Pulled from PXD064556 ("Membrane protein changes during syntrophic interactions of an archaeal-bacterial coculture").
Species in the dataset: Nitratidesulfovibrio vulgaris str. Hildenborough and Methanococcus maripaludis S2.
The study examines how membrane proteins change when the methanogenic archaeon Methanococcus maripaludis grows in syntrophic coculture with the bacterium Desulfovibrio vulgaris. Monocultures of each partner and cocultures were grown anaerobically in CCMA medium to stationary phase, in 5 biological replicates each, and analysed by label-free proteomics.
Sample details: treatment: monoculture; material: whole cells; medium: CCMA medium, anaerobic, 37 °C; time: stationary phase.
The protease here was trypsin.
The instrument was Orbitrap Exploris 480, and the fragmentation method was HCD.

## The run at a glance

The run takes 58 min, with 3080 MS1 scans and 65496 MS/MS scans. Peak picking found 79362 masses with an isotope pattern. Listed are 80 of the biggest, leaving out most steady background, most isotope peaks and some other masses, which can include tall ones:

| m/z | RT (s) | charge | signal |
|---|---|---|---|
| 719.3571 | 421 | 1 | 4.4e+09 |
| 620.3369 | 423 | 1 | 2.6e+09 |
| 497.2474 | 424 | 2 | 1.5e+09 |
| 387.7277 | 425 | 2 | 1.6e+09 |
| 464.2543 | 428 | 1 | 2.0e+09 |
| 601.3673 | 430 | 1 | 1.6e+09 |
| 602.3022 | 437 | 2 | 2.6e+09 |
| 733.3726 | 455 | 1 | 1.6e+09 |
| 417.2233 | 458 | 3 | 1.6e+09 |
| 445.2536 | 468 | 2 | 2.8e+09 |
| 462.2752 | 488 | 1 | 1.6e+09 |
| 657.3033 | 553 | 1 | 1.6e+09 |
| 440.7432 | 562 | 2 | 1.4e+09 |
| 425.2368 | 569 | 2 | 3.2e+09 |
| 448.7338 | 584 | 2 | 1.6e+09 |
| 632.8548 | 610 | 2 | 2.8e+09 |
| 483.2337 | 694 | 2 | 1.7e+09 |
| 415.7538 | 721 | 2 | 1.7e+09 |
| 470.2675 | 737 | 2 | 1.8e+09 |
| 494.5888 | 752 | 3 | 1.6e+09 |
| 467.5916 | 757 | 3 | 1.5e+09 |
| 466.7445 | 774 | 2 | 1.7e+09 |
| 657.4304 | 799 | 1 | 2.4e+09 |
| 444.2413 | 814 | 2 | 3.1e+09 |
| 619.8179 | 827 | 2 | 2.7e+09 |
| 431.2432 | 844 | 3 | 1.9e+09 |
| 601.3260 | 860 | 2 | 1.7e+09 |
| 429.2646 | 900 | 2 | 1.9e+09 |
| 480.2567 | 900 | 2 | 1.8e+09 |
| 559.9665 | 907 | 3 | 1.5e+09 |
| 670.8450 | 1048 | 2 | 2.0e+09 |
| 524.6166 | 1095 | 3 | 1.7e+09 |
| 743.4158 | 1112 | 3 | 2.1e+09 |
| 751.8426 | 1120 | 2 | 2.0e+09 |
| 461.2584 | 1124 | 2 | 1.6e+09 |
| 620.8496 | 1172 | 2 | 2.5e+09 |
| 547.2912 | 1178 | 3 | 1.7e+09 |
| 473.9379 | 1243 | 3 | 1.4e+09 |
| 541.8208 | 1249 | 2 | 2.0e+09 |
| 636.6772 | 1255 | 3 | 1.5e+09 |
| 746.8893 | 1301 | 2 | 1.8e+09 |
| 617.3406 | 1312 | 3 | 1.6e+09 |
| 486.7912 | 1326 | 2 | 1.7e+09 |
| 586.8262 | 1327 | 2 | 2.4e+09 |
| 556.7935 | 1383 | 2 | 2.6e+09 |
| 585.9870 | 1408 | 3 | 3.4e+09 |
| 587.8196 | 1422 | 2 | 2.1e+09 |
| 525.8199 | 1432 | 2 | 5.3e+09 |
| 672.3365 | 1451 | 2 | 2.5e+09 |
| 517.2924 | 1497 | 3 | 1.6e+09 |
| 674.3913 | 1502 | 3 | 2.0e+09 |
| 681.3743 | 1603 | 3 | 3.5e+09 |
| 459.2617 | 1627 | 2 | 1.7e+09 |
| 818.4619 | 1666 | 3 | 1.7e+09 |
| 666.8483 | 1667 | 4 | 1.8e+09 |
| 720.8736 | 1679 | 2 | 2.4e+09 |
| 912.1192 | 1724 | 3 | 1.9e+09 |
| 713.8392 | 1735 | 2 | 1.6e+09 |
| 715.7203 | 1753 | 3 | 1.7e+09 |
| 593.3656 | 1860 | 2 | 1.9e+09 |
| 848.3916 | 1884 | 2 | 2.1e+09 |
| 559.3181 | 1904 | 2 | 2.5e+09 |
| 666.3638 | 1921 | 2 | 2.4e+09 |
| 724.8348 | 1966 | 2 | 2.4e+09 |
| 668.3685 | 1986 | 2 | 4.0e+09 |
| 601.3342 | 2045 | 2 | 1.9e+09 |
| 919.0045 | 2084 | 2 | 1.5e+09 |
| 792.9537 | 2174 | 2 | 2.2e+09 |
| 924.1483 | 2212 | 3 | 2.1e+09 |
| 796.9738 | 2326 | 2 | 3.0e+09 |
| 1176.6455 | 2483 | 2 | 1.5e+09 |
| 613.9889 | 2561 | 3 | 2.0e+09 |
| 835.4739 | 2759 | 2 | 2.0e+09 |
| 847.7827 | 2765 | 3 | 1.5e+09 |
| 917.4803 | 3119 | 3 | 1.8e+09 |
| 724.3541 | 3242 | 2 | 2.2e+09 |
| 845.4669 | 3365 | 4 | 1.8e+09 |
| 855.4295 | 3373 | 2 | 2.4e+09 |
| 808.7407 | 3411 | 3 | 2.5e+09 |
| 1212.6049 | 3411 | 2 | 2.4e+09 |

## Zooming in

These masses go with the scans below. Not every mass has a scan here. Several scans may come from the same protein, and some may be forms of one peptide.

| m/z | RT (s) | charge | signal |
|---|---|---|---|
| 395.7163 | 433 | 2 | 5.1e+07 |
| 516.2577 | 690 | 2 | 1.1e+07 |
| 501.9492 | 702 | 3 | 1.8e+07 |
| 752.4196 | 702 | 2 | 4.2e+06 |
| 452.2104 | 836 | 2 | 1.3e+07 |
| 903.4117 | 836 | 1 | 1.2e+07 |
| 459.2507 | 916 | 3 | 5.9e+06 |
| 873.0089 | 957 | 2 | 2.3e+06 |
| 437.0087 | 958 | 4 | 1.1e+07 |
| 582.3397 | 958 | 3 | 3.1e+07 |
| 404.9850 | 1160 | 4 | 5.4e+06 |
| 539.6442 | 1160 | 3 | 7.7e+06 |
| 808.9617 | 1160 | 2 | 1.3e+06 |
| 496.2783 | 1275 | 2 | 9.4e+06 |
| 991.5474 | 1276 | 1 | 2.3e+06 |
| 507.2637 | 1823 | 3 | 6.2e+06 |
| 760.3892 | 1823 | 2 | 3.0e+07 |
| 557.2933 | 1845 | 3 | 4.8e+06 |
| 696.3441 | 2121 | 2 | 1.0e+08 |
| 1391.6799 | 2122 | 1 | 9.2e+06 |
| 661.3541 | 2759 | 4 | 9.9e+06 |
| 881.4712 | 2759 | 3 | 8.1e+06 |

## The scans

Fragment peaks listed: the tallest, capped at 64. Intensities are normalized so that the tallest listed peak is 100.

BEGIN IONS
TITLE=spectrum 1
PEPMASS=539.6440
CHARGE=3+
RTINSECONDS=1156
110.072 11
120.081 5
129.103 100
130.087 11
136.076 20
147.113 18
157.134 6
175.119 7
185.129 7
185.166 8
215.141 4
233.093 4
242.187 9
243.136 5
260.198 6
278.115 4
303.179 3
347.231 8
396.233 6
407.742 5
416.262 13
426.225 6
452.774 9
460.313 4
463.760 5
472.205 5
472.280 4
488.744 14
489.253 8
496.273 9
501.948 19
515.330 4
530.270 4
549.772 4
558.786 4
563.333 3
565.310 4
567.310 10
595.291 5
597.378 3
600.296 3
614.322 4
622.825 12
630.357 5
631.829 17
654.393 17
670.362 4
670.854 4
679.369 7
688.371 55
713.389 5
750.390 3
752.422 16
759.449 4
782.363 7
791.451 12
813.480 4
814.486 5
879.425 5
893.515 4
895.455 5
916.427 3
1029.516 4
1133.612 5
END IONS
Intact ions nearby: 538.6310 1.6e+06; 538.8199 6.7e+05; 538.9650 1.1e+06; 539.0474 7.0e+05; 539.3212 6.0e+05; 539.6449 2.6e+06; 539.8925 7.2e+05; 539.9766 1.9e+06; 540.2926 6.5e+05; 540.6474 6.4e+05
Peptide matches:
  IKIENDLHGHISLK 99%
Protein: Conserved hypothetical Archael protein (MMP1161, Q6LY32)
Assigned peaks: 110.07 (imm(H)), 129.10 (y1-H2O+), 130.09 (y1-NH3+), 147.11 (y1+), 215.14 (int. IE-CO), 242.19 (b2+), 243.14 (int. IE), 260.20 (y2+), 347.23 (y3+), 396.23 (y7++), 452.77 (y8++), 460.31 (y4+), 472.21 (int. IEND), 501.95 (y13+++), 558.79 (y10-NH3++), 567.31 (y10++), 597.38 (y5+), 622.83 (y11-H2O++), 631.83 (y11++), 654.39 (y6+), 670.36 (b12-H2O++), 670.85 (b12-NH3++), 679.37 (b12++), 688.37 (y12++), 713.39 (b6+), 752.42 (y13++), 791.45 (y7+), 1133.61 (y10+)

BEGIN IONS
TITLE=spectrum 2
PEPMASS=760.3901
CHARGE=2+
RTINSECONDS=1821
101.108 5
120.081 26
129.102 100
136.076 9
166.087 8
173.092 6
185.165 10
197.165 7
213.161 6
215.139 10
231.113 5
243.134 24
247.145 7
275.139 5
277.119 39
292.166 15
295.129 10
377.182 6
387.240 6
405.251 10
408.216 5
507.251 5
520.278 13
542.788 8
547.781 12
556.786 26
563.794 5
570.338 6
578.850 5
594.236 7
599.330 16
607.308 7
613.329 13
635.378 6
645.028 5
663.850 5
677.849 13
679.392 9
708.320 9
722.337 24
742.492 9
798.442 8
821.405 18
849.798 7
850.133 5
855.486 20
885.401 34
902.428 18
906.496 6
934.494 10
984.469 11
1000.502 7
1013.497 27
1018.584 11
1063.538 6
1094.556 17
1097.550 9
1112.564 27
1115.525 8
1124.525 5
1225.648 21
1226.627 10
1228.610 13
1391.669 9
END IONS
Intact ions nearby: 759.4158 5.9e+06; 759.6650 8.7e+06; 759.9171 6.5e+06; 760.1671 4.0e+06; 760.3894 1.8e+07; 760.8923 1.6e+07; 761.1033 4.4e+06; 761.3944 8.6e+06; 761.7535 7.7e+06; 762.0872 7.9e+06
Peptide matches:
  KYLDSDYKVIEF 99%
Protein: Conserved hypothetical Archael protein (MMP1161, Q6LY32)
Assigned peaks: 101.11 (a1+), 120.08 (imm(F)), 136.08 (imm(Y)), 166.09 (y1+), 185.17 (int. VI-CO), 213.16 (int. VI), 215.14 (int. IE-CO), 243.13 (int. IE), 275.14 (b2-NH3+), 277.12 (y2-H2O+), 292.17 (b2+), 295.13 (y2+), 387.24 (b3-H2O+), 405.25 (b3+), 408.22 (y3+), 507.25 (b8++), 520.28 (b4+), 547.78 (b9-H2O++), 556.79 (b9++), 607.31 (b5+), 613.33 (b10++), 635.38 (y5+), 677.85 (b11++), 722.34 (b6+), 798.44 (y6+), 885.40 (b7+), 1000.50 (y8+), 1013.50 (b8+), 1094.56 (b9-H2O+), 1112.56 (b9+), 1115.53 (y9+), 1225.65 (b10+), 1228.61 (y10+), 1391.67 (y11+)

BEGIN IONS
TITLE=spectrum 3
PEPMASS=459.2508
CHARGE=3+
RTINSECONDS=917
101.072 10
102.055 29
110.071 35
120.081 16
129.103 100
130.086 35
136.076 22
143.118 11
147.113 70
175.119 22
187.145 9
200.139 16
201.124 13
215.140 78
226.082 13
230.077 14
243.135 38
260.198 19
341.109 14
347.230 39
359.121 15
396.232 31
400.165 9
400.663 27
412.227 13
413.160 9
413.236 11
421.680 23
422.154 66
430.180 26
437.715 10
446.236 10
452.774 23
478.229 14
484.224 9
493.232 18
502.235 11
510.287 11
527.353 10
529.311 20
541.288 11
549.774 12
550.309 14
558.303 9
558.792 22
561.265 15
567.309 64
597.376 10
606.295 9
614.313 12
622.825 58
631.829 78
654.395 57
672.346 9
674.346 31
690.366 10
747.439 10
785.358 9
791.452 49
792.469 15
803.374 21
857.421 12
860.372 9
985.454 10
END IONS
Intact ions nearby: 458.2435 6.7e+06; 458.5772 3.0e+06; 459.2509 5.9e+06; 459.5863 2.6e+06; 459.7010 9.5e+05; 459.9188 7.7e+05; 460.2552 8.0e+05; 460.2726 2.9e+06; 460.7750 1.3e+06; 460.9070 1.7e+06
Against scan 1, the neutral mass is about 241.18 Da lighter. Shared peaks include scan 1's y3+, y5+, y6+, y7+, y7++, y8++, y10++ and y11++.
Peptide matches:
  IENDLHGHISLK 99%
Protein: Conserved hypothetical Archael protein (MMP1161, Q6LY32)
Assigned peaks: 102.06 (imm(E)), 110.07 (imm(H)), 129.10 (y1-H2O+), 130.09 (y1-NH3+), 147.11 (y1+), 201.12 (int. IS), 215.14 (a2+), 230.08 (int. ND), 243.14 (b2+), 260.20 (y2+), 341.11 (int. END-H2O), 347.23 (y3+), 359.12 (int. END), 396.23 (y7++), 452.77 (y8++), 510.29 (y9++), 549.77 (b10-H2O++), 558.30 (y10-H2O++), 558.79 (y10-NH3++), 567.31 (y10++), 597.38 (y5+), 622.83 (y11-H2O++), 631.83 (y11++), 654.40 (y6+), 791.45 (y7+)

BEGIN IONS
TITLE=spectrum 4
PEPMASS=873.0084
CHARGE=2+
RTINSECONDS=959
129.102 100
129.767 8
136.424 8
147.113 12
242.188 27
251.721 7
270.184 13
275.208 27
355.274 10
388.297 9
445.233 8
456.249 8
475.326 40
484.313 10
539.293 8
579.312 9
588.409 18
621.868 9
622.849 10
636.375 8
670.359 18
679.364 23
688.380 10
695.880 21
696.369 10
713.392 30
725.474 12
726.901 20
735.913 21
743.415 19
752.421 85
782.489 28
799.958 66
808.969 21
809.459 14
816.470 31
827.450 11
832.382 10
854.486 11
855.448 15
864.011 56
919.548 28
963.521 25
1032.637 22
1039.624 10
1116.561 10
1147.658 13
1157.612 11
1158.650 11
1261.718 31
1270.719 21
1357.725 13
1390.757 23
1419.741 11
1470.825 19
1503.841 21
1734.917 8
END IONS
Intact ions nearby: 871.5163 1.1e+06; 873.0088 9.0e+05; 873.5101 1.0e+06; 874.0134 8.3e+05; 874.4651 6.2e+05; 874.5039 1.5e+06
Against scan 1, this peptide measures about 128.09 Da heavier. Recurring here: scan 1's b2+, b6+, b12++ and y1+. Moved by the same mass: scan 1's y2+ to 388.30 (y3+ here), y3+ to 475.33 (y4+ here), y4+ to 588.41 (y5+ here), y5+ to 725.47 (y6+ here), y6+ to 782.49 (y7+ here).
Peptide matches:
  IKIENDLHGHISLKK 99%
Protein: Conserved hypothetical Archael protein (MMP1161, Q6LY32)
Assigned peaks: 129.10 (y1-H2O+), 147.11 (y1+), 242.19 (b2+), 275.21 (y2+), 355.27 (b3+), 388.30 (y3+), 445.23 (int. LHGH), 475.33 (y4+), 484.31 (b4+), 579.31 (b10++), 588.41 (y5+), 622.85 (y11-NH3++), 670.36 (b12-H2O++), 679.36 (b12++), 695.88 (y12++), 696.37 (b6-NH3+), 713.39 (b6+), 725.47 (y6+), 726.90 (b13-H2O++), 735.91 (b13++), 743.42 (y13-H2O++), 752.42 (y13++), 782.49 (y7+), 799.96 (b14++), 809.46 (b7-NH3+), 816.47 (y14++), 864.01 (precursor-H2O++), 919.55 (y8+), 963.52 (b8+), 1032.64 (y9+), 1147.66 (y10+), 1157.61 (b10+), 1261.72 (y11+), 1270.72 (b11+), 1357.73 (b12+), 1390.76 (y12+), 1470.83 (b13+), 1503.84 (y13+)

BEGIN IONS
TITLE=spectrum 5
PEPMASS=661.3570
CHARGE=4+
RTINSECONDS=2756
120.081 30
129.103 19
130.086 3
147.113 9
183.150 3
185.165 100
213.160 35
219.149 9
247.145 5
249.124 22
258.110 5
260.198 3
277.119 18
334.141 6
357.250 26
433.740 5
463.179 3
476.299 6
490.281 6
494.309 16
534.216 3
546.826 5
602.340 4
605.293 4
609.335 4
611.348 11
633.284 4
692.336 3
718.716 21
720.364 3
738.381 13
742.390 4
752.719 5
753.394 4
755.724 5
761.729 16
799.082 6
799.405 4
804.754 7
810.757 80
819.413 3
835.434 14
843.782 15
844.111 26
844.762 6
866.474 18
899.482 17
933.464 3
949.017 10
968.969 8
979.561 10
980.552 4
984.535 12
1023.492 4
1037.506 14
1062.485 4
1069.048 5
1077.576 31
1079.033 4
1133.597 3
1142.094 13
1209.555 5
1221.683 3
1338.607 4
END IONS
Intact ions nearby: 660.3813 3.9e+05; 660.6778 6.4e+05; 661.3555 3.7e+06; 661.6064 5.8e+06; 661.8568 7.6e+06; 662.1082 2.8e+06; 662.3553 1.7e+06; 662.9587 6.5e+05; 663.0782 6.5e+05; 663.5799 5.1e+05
Peptide matches:
  IVFEGEAVKWFDELLKEDHPLK 99%
Protein: Conserved hypothetical Archael protein (MMP1161, Q6LY32)
Assigned peaks: 120.08 (imm(F)), 129.10 (y1-H2O+), 130.09 (y1-NH3+), 147.11 (y1+), 185.17 (a2+), 213.16 (b2+), 219.15 (int. VF-CO), 247.15 (int. VF), 249.12 (int. FE-CO), 258.11 (int. GEA), 260.20 (y2+), 277.12 (int. FE), 334.14 (int. FEG), 357.25 (y3+), 433.74 (y7++), 476.30 (y4-H2O+), 490.28 (y8++), 494.31 (y4+), 546.83 (y9++), 602.34 (y10-H2O++), 609.34 (y5+), 611.35 (y10++), 718.72 (y18+++), 720.36 (y6-H2O+), 738.38 (y6+), 742.39 (y12++), 761.73 (y19+++), 810.76 (y20+++), 835.43 (y13++), 843.78 (y21+++), 844.11 (y21+++ 13C), 866.47 (y7+), 899.48 (y14++), 949.02 (y15++), 979.56 (y8+), 984.54 (y16++), 1069.05 (y18-NH3++), 1077.58 (y18++), 1142.09 (y19++), 1221.68 (y10+)

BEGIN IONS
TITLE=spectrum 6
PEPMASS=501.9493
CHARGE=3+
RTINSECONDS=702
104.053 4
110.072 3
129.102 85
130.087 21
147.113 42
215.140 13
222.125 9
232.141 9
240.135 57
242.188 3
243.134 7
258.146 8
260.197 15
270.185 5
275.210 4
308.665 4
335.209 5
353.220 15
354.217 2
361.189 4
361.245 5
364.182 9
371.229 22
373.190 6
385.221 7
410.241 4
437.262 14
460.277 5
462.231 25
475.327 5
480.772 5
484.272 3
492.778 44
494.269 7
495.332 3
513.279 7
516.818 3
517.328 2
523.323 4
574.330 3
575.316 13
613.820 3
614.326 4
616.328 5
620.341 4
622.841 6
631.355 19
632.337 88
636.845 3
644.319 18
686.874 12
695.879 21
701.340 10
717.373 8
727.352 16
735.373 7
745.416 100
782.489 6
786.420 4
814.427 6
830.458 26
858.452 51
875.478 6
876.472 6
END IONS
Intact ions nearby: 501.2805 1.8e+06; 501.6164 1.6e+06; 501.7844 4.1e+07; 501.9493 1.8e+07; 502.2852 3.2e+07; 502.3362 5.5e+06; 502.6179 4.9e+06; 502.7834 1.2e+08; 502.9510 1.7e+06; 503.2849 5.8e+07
Against scan 3, the neutral mass is about 128.10 Da heavier. Recurring here: scan 3's b2+ and y1+. Shifted by that mass, divided by the ion's charge: scan 3's y3+ to 475.33 (y4+ here), y6+ to 782.49 (y7+ here), y7++ to 460.28 (y8++ here), y8++ to 516.82 (y9++ here), y9++ to 574.33 (y10++ here).
Peptide matches:
  IENDLHGHISLKK 99%
Protein: Conserved hypothetical Archael protein (MMP1161, Q6LY32)
Assigned peaks: 110.07 (imm(H)), 129.10 (y1-H2O+), 130.09 (y1-NH3+), 147.11 (y1+), 215.14 (a2+), 243.13 (b2+), 275.21 (y2+), 460.28 (y8++), 475.33 (y4+), 516.82 (y9++), 574.33 (y10++), 622.84 (y11-NH3++), 631.36 (y11++), 686.87 (y12-H2O++), 695.88 (y12++), 782.49 (y7+)
Looks chimeric with: IRDQMTLK (2+, m/z 502.78): 260.20 (y2+), 361.25 (y3+), 385.22 (b3+), 513.28 (b4+), 620.34 (y5+), 644.32 (b5+), 735.37 (y6+), 858.45 (b7+)

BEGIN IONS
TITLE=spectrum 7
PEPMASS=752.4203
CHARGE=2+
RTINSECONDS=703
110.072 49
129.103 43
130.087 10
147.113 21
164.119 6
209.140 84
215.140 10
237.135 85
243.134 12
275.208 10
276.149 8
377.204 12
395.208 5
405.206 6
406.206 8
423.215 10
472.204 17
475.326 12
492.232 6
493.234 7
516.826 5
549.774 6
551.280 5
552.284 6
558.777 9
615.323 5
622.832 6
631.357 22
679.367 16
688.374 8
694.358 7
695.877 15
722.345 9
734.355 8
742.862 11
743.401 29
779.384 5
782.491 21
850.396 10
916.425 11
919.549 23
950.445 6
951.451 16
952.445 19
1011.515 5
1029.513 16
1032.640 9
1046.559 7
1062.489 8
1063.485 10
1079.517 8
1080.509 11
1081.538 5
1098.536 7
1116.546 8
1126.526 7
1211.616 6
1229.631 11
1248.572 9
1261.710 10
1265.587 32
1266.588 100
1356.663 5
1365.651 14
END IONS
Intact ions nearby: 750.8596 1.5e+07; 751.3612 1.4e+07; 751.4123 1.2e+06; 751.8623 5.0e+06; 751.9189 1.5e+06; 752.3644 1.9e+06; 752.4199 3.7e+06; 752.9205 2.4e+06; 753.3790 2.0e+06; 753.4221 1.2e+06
The same neutral mass as scan 6, at another charge and at about the same time. Recurring here: that scan's b2+, y1+, y2+, y4+, y7+, y9++, y11++ and y12++.
Peptide matches:
  IENDLHGHISLKK 99%
Protein: Conserved hypothetical Archael protein (MMP1161, Q6LY32)
Assigned peaks: 110.07 (imm(H)), 129.10 (y1-H2O+), 130.09 (y1-NH3+), 147.11 (y1+), 215.14 (a2+), 243.13 (b2+), 275.21 (y2+), 472.20 (b4+), 475.33 (y4+), 516.83 (y9++), 549.77 (b10-H2O++), 558.78 (b10++), 615.32 (b11++), 631.36 (y11++), 679.37 (b12++), 694.36 (a6+), 695.88 (y12++), 722.35 (b6+), 782.49 (y7+), 916.43 (b8+), 919.55 (y8+), 1029.51 (b9+), 1032.64 (y9+), 1098.54 (b10-H2O+), 1116.55 (b10+), 1211.62 (b11-H2O+), 1229.63 (b11+), 1261.71 (y11+)
Looks chimeric with: HVWQTGSNVDTEK (2+, m/z 750.86): 237.14 (b2+), 377.20 (y3+), 423.22 (b3+), 492.23 (y4+), 950.45 (y9+)

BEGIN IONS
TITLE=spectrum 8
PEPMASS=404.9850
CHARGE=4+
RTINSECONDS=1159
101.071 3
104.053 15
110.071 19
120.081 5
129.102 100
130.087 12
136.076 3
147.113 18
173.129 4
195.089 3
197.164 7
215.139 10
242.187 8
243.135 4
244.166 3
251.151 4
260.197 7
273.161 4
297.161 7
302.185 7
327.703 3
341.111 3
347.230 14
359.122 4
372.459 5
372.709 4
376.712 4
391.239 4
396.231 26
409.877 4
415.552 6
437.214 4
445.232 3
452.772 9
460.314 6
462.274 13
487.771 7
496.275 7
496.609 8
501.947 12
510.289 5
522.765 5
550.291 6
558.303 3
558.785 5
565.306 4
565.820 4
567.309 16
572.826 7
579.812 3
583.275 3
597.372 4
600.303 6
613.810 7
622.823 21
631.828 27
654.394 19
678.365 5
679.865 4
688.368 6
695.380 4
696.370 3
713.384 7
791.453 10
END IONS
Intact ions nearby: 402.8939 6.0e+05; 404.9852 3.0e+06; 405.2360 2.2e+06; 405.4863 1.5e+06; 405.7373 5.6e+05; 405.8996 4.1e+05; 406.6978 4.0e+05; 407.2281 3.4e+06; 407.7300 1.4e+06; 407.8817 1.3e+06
The same neutral mass as scan 1, at another charge and at about the same time. Shared peaks include scan 1's y6+, y7+, y7++, y8++, y10++, y11++, y12++ and y13+++.
Peptide matches:
  IKIENDLHGHISLK 99%
Protein: Conserved hypothetical Archael protein (MMP1161, Q6LY32)
Assigned peaks: 110.07 (imm(H)), 129.10 (y1-H2O+), 130.09 (y1-NH3+), 147.11 (y1+), 195.09 (int. HG), 215.14 (int. IE-CO), 242.19 (b2+), 243.14 (int. IE), 251.15 (int. LH), 260.20 (y2+), 302.19 (y8+++), 327.70 (y6++), 341.11 (int. END-H2O), 347.23 (y3+), 359.12 (int. END), 376.71 (y13++++), 396.23 (y7++), 445.23 (int. LHGH), 452.77 (y8++), 460.31 (y4+), 501.95 (y13+++), 510.29 (y9++), 558.30 (y10-H2O++), 567.31 (y10++), 597.37 (y5+), 622.82 (y11-H2O++), 631.83 (y11++), 654.39 (y6+), 679.87 (y12-NH3++), 688.37 (y12++), 695.38 (b6-H2O+), 713.38 (b6+), 791.45 (y7+)

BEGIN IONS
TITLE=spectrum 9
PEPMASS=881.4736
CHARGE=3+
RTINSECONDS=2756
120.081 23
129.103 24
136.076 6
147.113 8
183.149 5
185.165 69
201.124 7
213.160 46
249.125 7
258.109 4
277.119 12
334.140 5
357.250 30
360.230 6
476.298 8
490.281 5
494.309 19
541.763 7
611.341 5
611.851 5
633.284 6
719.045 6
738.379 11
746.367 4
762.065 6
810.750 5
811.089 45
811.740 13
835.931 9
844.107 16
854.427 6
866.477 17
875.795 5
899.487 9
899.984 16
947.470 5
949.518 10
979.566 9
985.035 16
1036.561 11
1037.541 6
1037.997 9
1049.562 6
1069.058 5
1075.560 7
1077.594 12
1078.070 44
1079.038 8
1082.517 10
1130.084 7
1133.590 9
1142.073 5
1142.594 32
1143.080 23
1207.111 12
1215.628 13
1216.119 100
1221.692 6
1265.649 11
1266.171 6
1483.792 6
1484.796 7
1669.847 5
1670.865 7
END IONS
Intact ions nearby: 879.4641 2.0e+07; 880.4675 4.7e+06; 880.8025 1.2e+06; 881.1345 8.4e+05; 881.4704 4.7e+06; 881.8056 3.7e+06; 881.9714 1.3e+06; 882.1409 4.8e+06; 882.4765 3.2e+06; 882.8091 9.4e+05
Same neutral mass as scan 5, at another charge and at about the same time. Recurring here: scan 5's y7+, y8+, y8++, y10+, y10++, y14++, y19++ and y20+++.
Peptide matches:
  IVFEGEAVKWFDELLKEDHPLK 99%
Protein: Conserved hypothetical Archael protein (MMP1161, Q6LY32)
Assigned peaks: 120.08 (imm(F)), 129.10 (y1-H2O+), 147.11 (y1+), 185.17 (a2+), 213.16 (b2+), 249.13 (int. FE-CO), 258.11 (int. GEA), 277.12 (int. FE), 334.14 (int. FEG), 357.25 (y3+), 360.23 (b3+), 476.30 (y4-H2O+), 490.28 (y8++), 494.31 (y4+), 611.34 (y10++), 738.38 (y6+), 746.37 (b7+), 810.75 (y20+++), 866.48 (y7+), 875.80 (precursor-NH3+++), 899.49 (y14++), 899.98 (y14++ 13C), 979.57 (y8+), 1069.06 (y18-NH3++), 1133.59 (y19-NH3++), 1142.07 (y19++), 1142.59 (b10-NH3+), 1207.11 (y20-NH3++), 1215.63 (y20++), 1221.69 (y10+), 1483.79 (y12+), 1484.80 (y12+ 13C), 1669.85 (y13+), 1670.87 (y13+ 13C)

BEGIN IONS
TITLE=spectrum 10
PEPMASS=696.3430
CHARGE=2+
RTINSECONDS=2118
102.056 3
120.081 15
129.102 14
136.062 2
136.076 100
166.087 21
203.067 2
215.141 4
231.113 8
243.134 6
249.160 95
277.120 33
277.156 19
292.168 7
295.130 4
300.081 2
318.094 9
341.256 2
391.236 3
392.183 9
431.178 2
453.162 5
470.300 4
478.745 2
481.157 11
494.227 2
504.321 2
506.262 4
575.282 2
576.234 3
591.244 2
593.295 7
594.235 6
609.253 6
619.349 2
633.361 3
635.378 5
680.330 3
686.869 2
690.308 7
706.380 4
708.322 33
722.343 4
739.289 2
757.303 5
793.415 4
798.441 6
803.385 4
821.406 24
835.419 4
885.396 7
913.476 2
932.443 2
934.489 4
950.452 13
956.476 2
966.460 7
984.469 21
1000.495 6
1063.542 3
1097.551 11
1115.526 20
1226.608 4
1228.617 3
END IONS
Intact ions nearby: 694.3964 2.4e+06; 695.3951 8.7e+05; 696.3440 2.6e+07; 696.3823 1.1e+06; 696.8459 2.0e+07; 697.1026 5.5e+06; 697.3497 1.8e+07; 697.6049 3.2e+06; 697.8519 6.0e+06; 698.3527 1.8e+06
Relative to scan 2, the neutral mass is about 128.09 Da lighter. Shared peaks include that scan's y1+, y2+, y5+, y6+, y8+, y9+ and y10+. Moved by the same mass: that scan's b3+ to 277.16 (b2+ here), b4+ to 392.18 (b3+ here), b6+ to 594.24 (b5+ here), b7+ to 757.30 (b6+ here), b8+ to 885.40 (b7+ here).
Peptide matches:
  YLDSDYKVIEF 99%
Protein: Conserved hypothetical Archael protein (MMP1161, Q6LY32)
Assigned peaks: 102.06 (imm(E)), 120.08 (imm(F)), 136.08 (imm(Y)), 166.09 (y1+), 203.07 (int. DS), 215.14 (int. IE-CO), 243.13 (int. IE), 249.16 (a2+), 277.12 (y2-H2O+), 277.16 (b2+), 292.17 (int. YK), 295.13 (y2+), 300.08 (int. DSD-H2O), 318.09 (int. DSD), 341.26 (int. KVI), 391.24 (int. YKV), 392.18 (b3+), 431.18 (int. LDSD), 470.30 (int. KVIE), 481.16 (int. DSDY), 494.23 (int. SDYK), 504.32 (int. YKVI), 506.26 (int. DYKV), 576.23 (b5-H2O+), 594.24 (b5+), 635.38 (y5+), 739.29 (b6-H2O+), 757.30 (b6+), 798.44 (y6+), 885.40 (b7+), 913.48 (y7+), 956.48 (a8+), 966.46 (b8-H2O+), 984.47 (b8+), 1000.50 (y8+), 1097.55 (b9+), 1115.53 (y9+), 1226.61 (b10+), 1228.62 (y10+)

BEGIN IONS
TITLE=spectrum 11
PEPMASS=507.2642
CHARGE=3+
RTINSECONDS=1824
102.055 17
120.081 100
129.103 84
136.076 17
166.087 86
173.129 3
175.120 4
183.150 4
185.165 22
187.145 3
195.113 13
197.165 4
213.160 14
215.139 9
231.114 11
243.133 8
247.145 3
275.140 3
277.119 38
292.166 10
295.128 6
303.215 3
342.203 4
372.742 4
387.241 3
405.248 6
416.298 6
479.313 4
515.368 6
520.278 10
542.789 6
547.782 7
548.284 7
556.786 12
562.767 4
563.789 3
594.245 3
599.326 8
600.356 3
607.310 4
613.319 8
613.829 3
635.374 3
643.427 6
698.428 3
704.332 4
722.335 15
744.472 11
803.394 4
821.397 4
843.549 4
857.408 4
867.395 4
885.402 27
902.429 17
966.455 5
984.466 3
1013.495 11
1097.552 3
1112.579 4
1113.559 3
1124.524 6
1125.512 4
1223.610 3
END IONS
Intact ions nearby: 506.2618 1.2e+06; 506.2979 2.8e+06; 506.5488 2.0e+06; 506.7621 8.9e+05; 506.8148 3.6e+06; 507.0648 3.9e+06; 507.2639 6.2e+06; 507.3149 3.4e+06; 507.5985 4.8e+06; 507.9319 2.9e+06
The same neutral mass as scan 2, in a different charge state and at about the same time. Shared peaks include scan 2's b5+, b6+, b7+, b8+, b9++, y1+, y2+ and y5+.
Peptide matches:
  KYLDSDYKVIEF 99%
Protein: Conserved hypothetical Archael protein (MMP1161, Q6LY32)
Assigned peaks: 102.06 (imm(E)), 120.08 (imm(F)), 136.08 (imm(Y)), 166.09 (y1+), 185.17 (int. VI-CO), 213.16 (int. VI), 215.14 (int. IE-CO), 243.13 (int. IE), 275.14 (b2-NH3+), 277.12 (y2-H2O+), 292.17 (b2+), 295.13 (y2+), 342.20 (int. VIE), 387.24 (b3-H2O+), 405.25 (b3+), 520.28 (b4+), 547.78 (b9-H2O++), 548.28 (b9-H2O++ 13C), 556.79 (b9++), 607.31 (b5+), 635.37 (y5+), 704.33 (b6-H2O+), 722.34 (b6+), 857.41 (a7+), 867.40 (b7-H2O+), 885.40 (b7+), 1013.50 (b8+)
Looks chimeric with: VKLNKNELELVTQVLKR (4+, m/z 506.81): 175.12 (y1+), 303.22 (y2+), 416.30 (y3+), 515.37 (y4+), 643.43 (y5+), 744.47 (y6+)

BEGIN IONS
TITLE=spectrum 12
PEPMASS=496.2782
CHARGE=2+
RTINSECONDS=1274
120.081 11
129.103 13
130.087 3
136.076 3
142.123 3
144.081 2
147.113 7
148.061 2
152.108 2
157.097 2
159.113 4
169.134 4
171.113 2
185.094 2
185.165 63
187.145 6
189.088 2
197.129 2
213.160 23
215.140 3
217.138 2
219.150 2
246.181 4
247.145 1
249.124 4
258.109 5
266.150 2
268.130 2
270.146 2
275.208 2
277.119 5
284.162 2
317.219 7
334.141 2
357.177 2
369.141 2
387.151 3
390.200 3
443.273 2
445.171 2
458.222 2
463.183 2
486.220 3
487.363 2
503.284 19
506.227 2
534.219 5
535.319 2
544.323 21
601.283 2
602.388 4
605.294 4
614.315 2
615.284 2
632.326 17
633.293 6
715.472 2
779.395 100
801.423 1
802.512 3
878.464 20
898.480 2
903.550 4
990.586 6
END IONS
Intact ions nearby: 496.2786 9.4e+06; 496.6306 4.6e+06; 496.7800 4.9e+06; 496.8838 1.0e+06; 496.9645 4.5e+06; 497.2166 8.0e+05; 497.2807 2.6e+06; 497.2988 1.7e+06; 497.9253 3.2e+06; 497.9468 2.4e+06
Compared with scan 9, this peptide measures about 1650.86 Da lighter. The peaks in common include that scan's b2+ and y1+. Moved by the same mass, divided by the ion's charge: that scan's y20++ to 390.20 (y7++ here).
Peptide matches:
  IVFEGEAVK 99%
Protein: Conserved hypothetical Archael protein (MMP1161, Q6LY32)
Assigned peaks: 120.08 (imm(F)), 129.10 (y1-H2O+), 130.09 (y1-NH3+), 147.11 (y1+), 171.11 (int. AV), 185.17 (a2+), 213.16 (b2+), 219.15 (int. VF-CO), 246.18 (y2+), 247.15 (int. VF), 249.12 (int. FE-CO), 258.11 (int. GEA), 277.12 (int. FE), 317.22 (y3+), 334.14 (int. FEG), 357.18 (int. GEAV), 387.15 (int. EGEA), 390.20 (y7++), 463.18 (int. FEGE), 503.28 (y5+), 614.32 (y6-H2O+), 632.33 (y6+), 779.40 (y7+), 878.46 (y8+)
Looks chimeric with: LTSVPSTSIDVIKK (3+, m/z 496.63): 215.14 (b2+), 275.21 (y2+), 487.36 (y4+), 602.39 (y5+), 715.47 (y6+), 903.55 (y8+), 990.59 (y9+)

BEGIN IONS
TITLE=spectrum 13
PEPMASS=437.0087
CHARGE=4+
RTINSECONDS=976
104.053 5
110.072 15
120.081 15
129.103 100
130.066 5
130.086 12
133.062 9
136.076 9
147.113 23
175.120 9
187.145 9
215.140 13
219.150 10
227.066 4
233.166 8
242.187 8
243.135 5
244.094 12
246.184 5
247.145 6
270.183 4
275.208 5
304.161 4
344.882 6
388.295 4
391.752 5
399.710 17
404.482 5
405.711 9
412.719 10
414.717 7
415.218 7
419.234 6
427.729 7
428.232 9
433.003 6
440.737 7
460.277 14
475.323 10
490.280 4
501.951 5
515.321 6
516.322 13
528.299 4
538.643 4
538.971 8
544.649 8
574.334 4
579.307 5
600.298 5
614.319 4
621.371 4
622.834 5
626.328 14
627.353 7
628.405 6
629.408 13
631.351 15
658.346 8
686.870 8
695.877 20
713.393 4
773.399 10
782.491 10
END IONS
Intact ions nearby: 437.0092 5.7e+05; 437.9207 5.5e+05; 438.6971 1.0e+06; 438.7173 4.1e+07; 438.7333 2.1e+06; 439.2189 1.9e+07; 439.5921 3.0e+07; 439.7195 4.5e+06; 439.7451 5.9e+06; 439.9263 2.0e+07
The same neutral mass as scan 4, in a different charge state and at about the same time. Shared peaks include that scan's b6+, b10++, y1+, y2+, y3+, y4+, y7+ and y12++.
Peptide matches:
  IKIENDLHGHISLKK 99%
Protein: Conserved hypothetical Archael protein (MMP1161, Q6LY32)
Assigned peaks: 110.07 (imm(H)), 129.10 (y1-H2O+), 130.09 (y1-NH3+), 147.11 (y1+), 242.19 (b2+), 275.21 (y2+), 344.88 (y9+++), 388.30 (y3+), 391.75 (y7++), 460.28 (y8++), 475.32 (y4+), 501.95 (y13+++), 544.65 (y14+++), 574.33 (y10++), 579.31 (b10++), 622.83 (y11-NH3++), 631.35 (y11++), 686.87 (y12-H2O++), 695.88 (y12++), 713.39 (b6+), 782.49 (y7+)

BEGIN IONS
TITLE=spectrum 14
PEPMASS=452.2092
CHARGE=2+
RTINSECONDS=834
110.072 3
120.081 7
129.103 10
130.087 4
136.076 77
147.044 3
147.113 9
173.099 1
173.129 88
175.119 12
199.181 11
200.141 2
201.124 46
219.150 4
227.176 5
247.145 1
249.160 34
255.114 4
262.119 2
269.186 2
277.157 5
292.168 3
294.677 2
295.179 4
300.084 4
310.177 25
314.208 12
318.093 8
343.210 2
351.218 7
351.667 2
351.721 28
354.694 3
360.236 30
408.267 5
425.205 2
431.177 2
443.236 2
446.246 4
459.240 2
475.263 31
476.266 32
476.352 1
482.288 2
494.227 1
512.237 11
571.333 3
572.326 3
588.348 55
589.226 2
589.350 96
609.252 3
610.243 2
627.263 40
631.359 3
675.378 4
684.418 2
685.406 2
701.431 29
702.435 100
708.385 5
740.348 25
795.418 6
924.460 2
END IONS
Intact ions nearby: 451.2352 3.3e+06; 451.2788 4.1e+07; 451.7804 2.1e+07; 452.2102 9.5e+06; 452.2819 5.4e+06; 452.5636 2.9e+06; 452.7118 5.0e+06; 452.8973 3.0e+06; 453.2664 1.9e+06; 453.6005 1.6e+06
Compared with scan 10, the neutral mass is about 488.27 Da lighter. Shared peaks include that scan's b2+. Shifted by that mass: scan 10's y5+ to 147.11 (y1+ here), y6+ to 310.18 (y2+ here), y7+ to 425.21 (y3+ here), y8+ to 512.24 (y4+ here), y9+ to 627.26 (y5+ here).
Peptide matches:
  YLDSDYK 99%
Protein: Conserved hypothetical Archael protein (MMP1161, Q6LY32)
Assigned peaks: 129.10 (y1-H2O+), 130.09 (y1-NH3+), 136.08 (imm(Y)), 147.11 (y1+), 249.16 (a2+), 277.16 (b2+), 292.17 (y2-H2O+), 300.08 (int. DSD-H2O), 310.18 (y2+), 318.09 (int. DSD), 425.21 (y3+), 431.18 (int. LDSD), 494.23 (y4-H2O+), 512.24 (y4+), 609.25 (y5-H2O+), 610.24 (y5-NH3+), 627.26 (y5+), 740.35 (y6+)
Looks chimeric with: VFNAESPEHAVR (3+, m/z 452.56): 175.12 (y1+), 247.15 (b2+), 482.29 (y4+), 708.39 (y6+), 795.42 (y7+), 924.46 (y8+)

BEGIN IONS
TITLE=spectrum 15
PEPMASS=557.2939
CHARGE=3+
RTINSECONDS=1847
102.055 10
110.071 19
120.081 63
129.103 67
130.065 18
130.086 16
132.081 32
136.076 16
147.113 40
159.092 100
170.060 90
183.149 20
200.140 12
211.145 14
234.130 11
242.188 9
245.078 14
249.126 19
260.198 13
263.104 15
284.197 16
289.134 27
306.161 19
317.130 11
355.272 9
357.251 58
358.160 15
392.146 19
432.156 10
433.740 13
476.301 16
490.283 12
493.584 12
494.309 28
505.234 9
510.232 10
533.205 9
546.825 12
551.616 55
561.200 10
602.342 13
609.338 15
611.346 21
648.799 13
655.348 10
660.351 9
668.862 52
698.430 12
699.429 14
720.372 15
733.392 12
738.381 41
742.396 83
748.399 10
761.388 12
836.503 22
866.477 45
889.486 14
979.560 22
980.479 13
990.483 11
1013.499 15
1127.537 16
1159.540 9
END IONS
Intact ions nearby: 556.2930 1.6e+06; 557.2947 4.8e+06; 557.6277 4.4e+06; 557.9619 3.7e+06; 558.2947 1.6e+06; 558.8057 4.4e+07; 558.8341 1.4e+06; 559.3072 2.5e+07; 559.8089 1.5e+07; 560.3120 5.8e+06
Against scan 5, the neutral mass is about 972.54 Da lighter. Shared peaks include that scan's y6+, y7+, y7++, y8+, y8++, y9++, y10++ and y12++.
Peptide matches:
  WFDELLKEDHPLK 99%
Protein: Conserved hypothetical Archael protein (MMP1161, Q6LY32)
Assigned peaks: 102.06 (imm(E)), 110.07 (imm(H)), 120.08 (imm(F)), 129.10 (y1-H2O+), 130.09 (y1-NH3+), 147.11 (y1+), 159.09 (imm(W)), 183.15 (int. PL-CO), 211.15 (int. PL), 242.19 (y2-H2O+), 245.08 (int. DE), 260.20 (y2+), 263.10 (int. FD), 306.16 (a2+), 355.27 (int. LLK), 357.25 (y3+), 358.16 (int. DEL), 392.15 (int. FDE), 433.74 (y7++), 476.30 (y4-H2O+), 490.28 (y8++), 494.31 (y4+), 505.23 (int. FDEL), 510.23 (int. KEDH), 546.83 (y9++), 551.62 (precursor-NH3+++), 602.34 (y10-H2O++), 609.34 (y5+), 611.35 (y10++), 648.80 (b10-NH3++), 660.35 (y11-NH3++), 668.86 (y11++), 720.37 (y6-H2O+), 733.39 (y12-H2O++), 738.38 (y6+), 742.40 (y12++), 866.48 (y7+), 979.56 (y8+), 1159.54 (b9-NH3+)

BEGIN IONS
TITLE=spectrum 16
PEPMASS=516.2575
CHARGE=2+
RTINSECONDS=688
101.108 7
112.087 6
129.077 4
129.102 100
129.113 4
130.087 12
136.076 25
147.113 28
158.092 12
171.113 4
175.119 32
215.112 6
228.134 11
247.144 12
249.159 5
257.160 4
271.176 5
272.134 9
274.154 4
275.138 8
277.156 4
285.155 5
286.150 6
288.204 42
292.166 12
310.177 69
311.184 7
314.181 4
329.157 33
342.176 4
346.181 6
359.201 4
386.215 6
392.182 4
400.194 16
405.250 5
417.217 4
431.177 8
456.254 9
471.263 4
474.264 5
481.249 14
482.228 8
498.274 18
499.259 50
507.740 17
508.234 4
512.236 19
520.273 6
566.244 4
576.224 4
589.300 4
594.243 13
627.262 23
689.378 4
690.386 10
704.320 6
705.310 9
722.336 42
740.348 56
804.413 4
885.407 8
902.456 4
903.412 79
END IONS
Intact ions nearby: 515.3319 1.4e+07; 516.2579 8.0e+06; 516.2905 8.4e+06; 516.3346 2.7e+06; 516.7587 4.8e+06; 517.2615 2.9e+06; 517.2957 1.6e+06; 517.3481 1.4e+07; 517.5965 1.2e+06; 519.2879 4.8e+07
Compared with scan 14, the neutral mass is about 128.10 Da heavier. Recurring here: scan 14's y1+, y2+, y4+, y5+ and y6+. Moved by the same mass: scan 14's b2+ to 405.25 (b3+ here).
Peptide matches:
  KYLDSDYK 99%
Protein: Conserved hypothetical Archael protein (MMP1161, Q6LY32)
Assigned peaks: 101.11 (a1+), 129.10 (y1-H2O+), 130.09 (y1-NH3+), 136.08 (imm(Y)), 147.11 (y1+), 249.16 (int. YL-CO), 274.15 (b2-H2O+), 275.14 (b2-NH3+), 277.16 (int. YL), 292.17 (b2+), 310.18 (y2+), 392.18 (int. YLD), 405.25 (b3+), 431.18 (int. LDSD), 507.74 (precursor-NH3++), 512.24 (y4+), 520.27 (b4+), 589.30 (b5-H2O+), 627.26 (y5+), 704.32 (b6-H2O+), 705.31 (b6-NH3+), 722.34 (b6+), 740.35 (y6+), 885.41 (b7+), 903.41 (y7+)

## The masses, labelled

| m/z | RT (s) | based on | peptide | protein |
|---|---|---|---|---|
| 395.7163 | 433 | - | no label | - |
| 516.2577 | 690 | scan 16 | KYLDSDYK | Conserved hypothetical Archael protein (Q6LY32) |
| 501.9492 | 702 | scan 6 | IENDLHGHISLKK | Conserved hypothetical Archael protein (Q6LY32) |
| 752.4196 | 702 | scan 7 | IENDLHGHISLKK | Conserved hypothetical Archael protein (Q6LY32) |
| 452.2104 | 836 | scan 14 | YLDSDYK | Conserved hypothetical Archael protein (Q6LY32) |
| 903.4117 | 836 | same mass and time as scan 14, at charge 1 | YLDSDYK | Conserved hypothetical Archael protein (Q6LY32) |
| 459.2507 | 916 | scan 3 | IENDLHGHISLK | Conserved hypothetical Archael protein (Q6LY32) |
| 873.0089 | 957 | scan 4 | IKIENDLHGHISLKK | Conserved hypothetical Archael protein (Q6LY32) |
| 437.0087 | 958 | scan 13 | IKIENDLHGHISLKK | Conserved hypothetical Archael protein (Q6LY32) |
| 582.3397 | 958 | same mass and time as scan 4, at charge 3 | IKIENDLHGHISLKK | Conserved hypothetical Archael protein (Q6LY32) |
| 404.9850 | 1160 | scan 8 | IKIENDLHGHISLK | Conserved hypothetical Archael protein (Q6LY32) |
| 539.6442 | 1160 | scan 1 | IKIENDLHGHISLK | Conserved hypothetical Archael protein (Q6LY32) |
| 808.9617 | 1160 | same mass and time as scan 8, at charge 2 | IKIENDLHGHISLK | Conserved hypothetical Archael protein (Q6LY32) |
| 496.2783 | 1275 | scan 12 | IVFEGEAVK | Conserved hypothetical Archael protein (Q6LY32) |
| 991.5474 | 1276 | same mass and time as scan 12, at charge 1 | IVFEGEAVK | Conserved hypothetical Archael protein (Q6LY32) |
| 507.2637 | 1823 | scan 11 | KYLDSDYKVIEF | Conserved hypothetical Archael protein (Q6LY32) |
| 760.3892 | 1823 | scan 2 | KYLDSDYKVIEF | Conserved hypothetical Archael protein (Q6LY32) |
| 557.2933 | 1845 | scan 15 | WFDELLKEDHPLK | Conserved hypothetical Archael protein (Q6LY32) |
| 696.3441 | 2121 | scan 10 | YLDSDYKVIEF | Conserved hypothetical Archael protein (Q6LY32) |
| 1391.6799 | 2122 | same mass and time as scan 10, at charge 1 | YLDSDYKVIEF | Conserved hypothetical Archael protein (Q6LY32) |
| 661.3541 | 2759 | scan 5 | IVFEGEAVKWFDELLKEDHPLK | Conserved hypothetical Archael protein (Q6LY32) |
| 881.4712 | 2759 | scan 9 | IVFEGEAVKWFDELLKEDHPLK | Conserved hypothetical Archael protein (Q6LY32) |

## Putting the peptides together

- Scans 1, 2, 3, 4, 5, 6, 7, 8, 9, 10, 11, 12, 13, 14, 15 and 16: 11 peptides of Conserved hypothetical Archael protein (MMP1161, Q6LY32). These scans cover residues 40-61 and 91-116 of its 116 residues.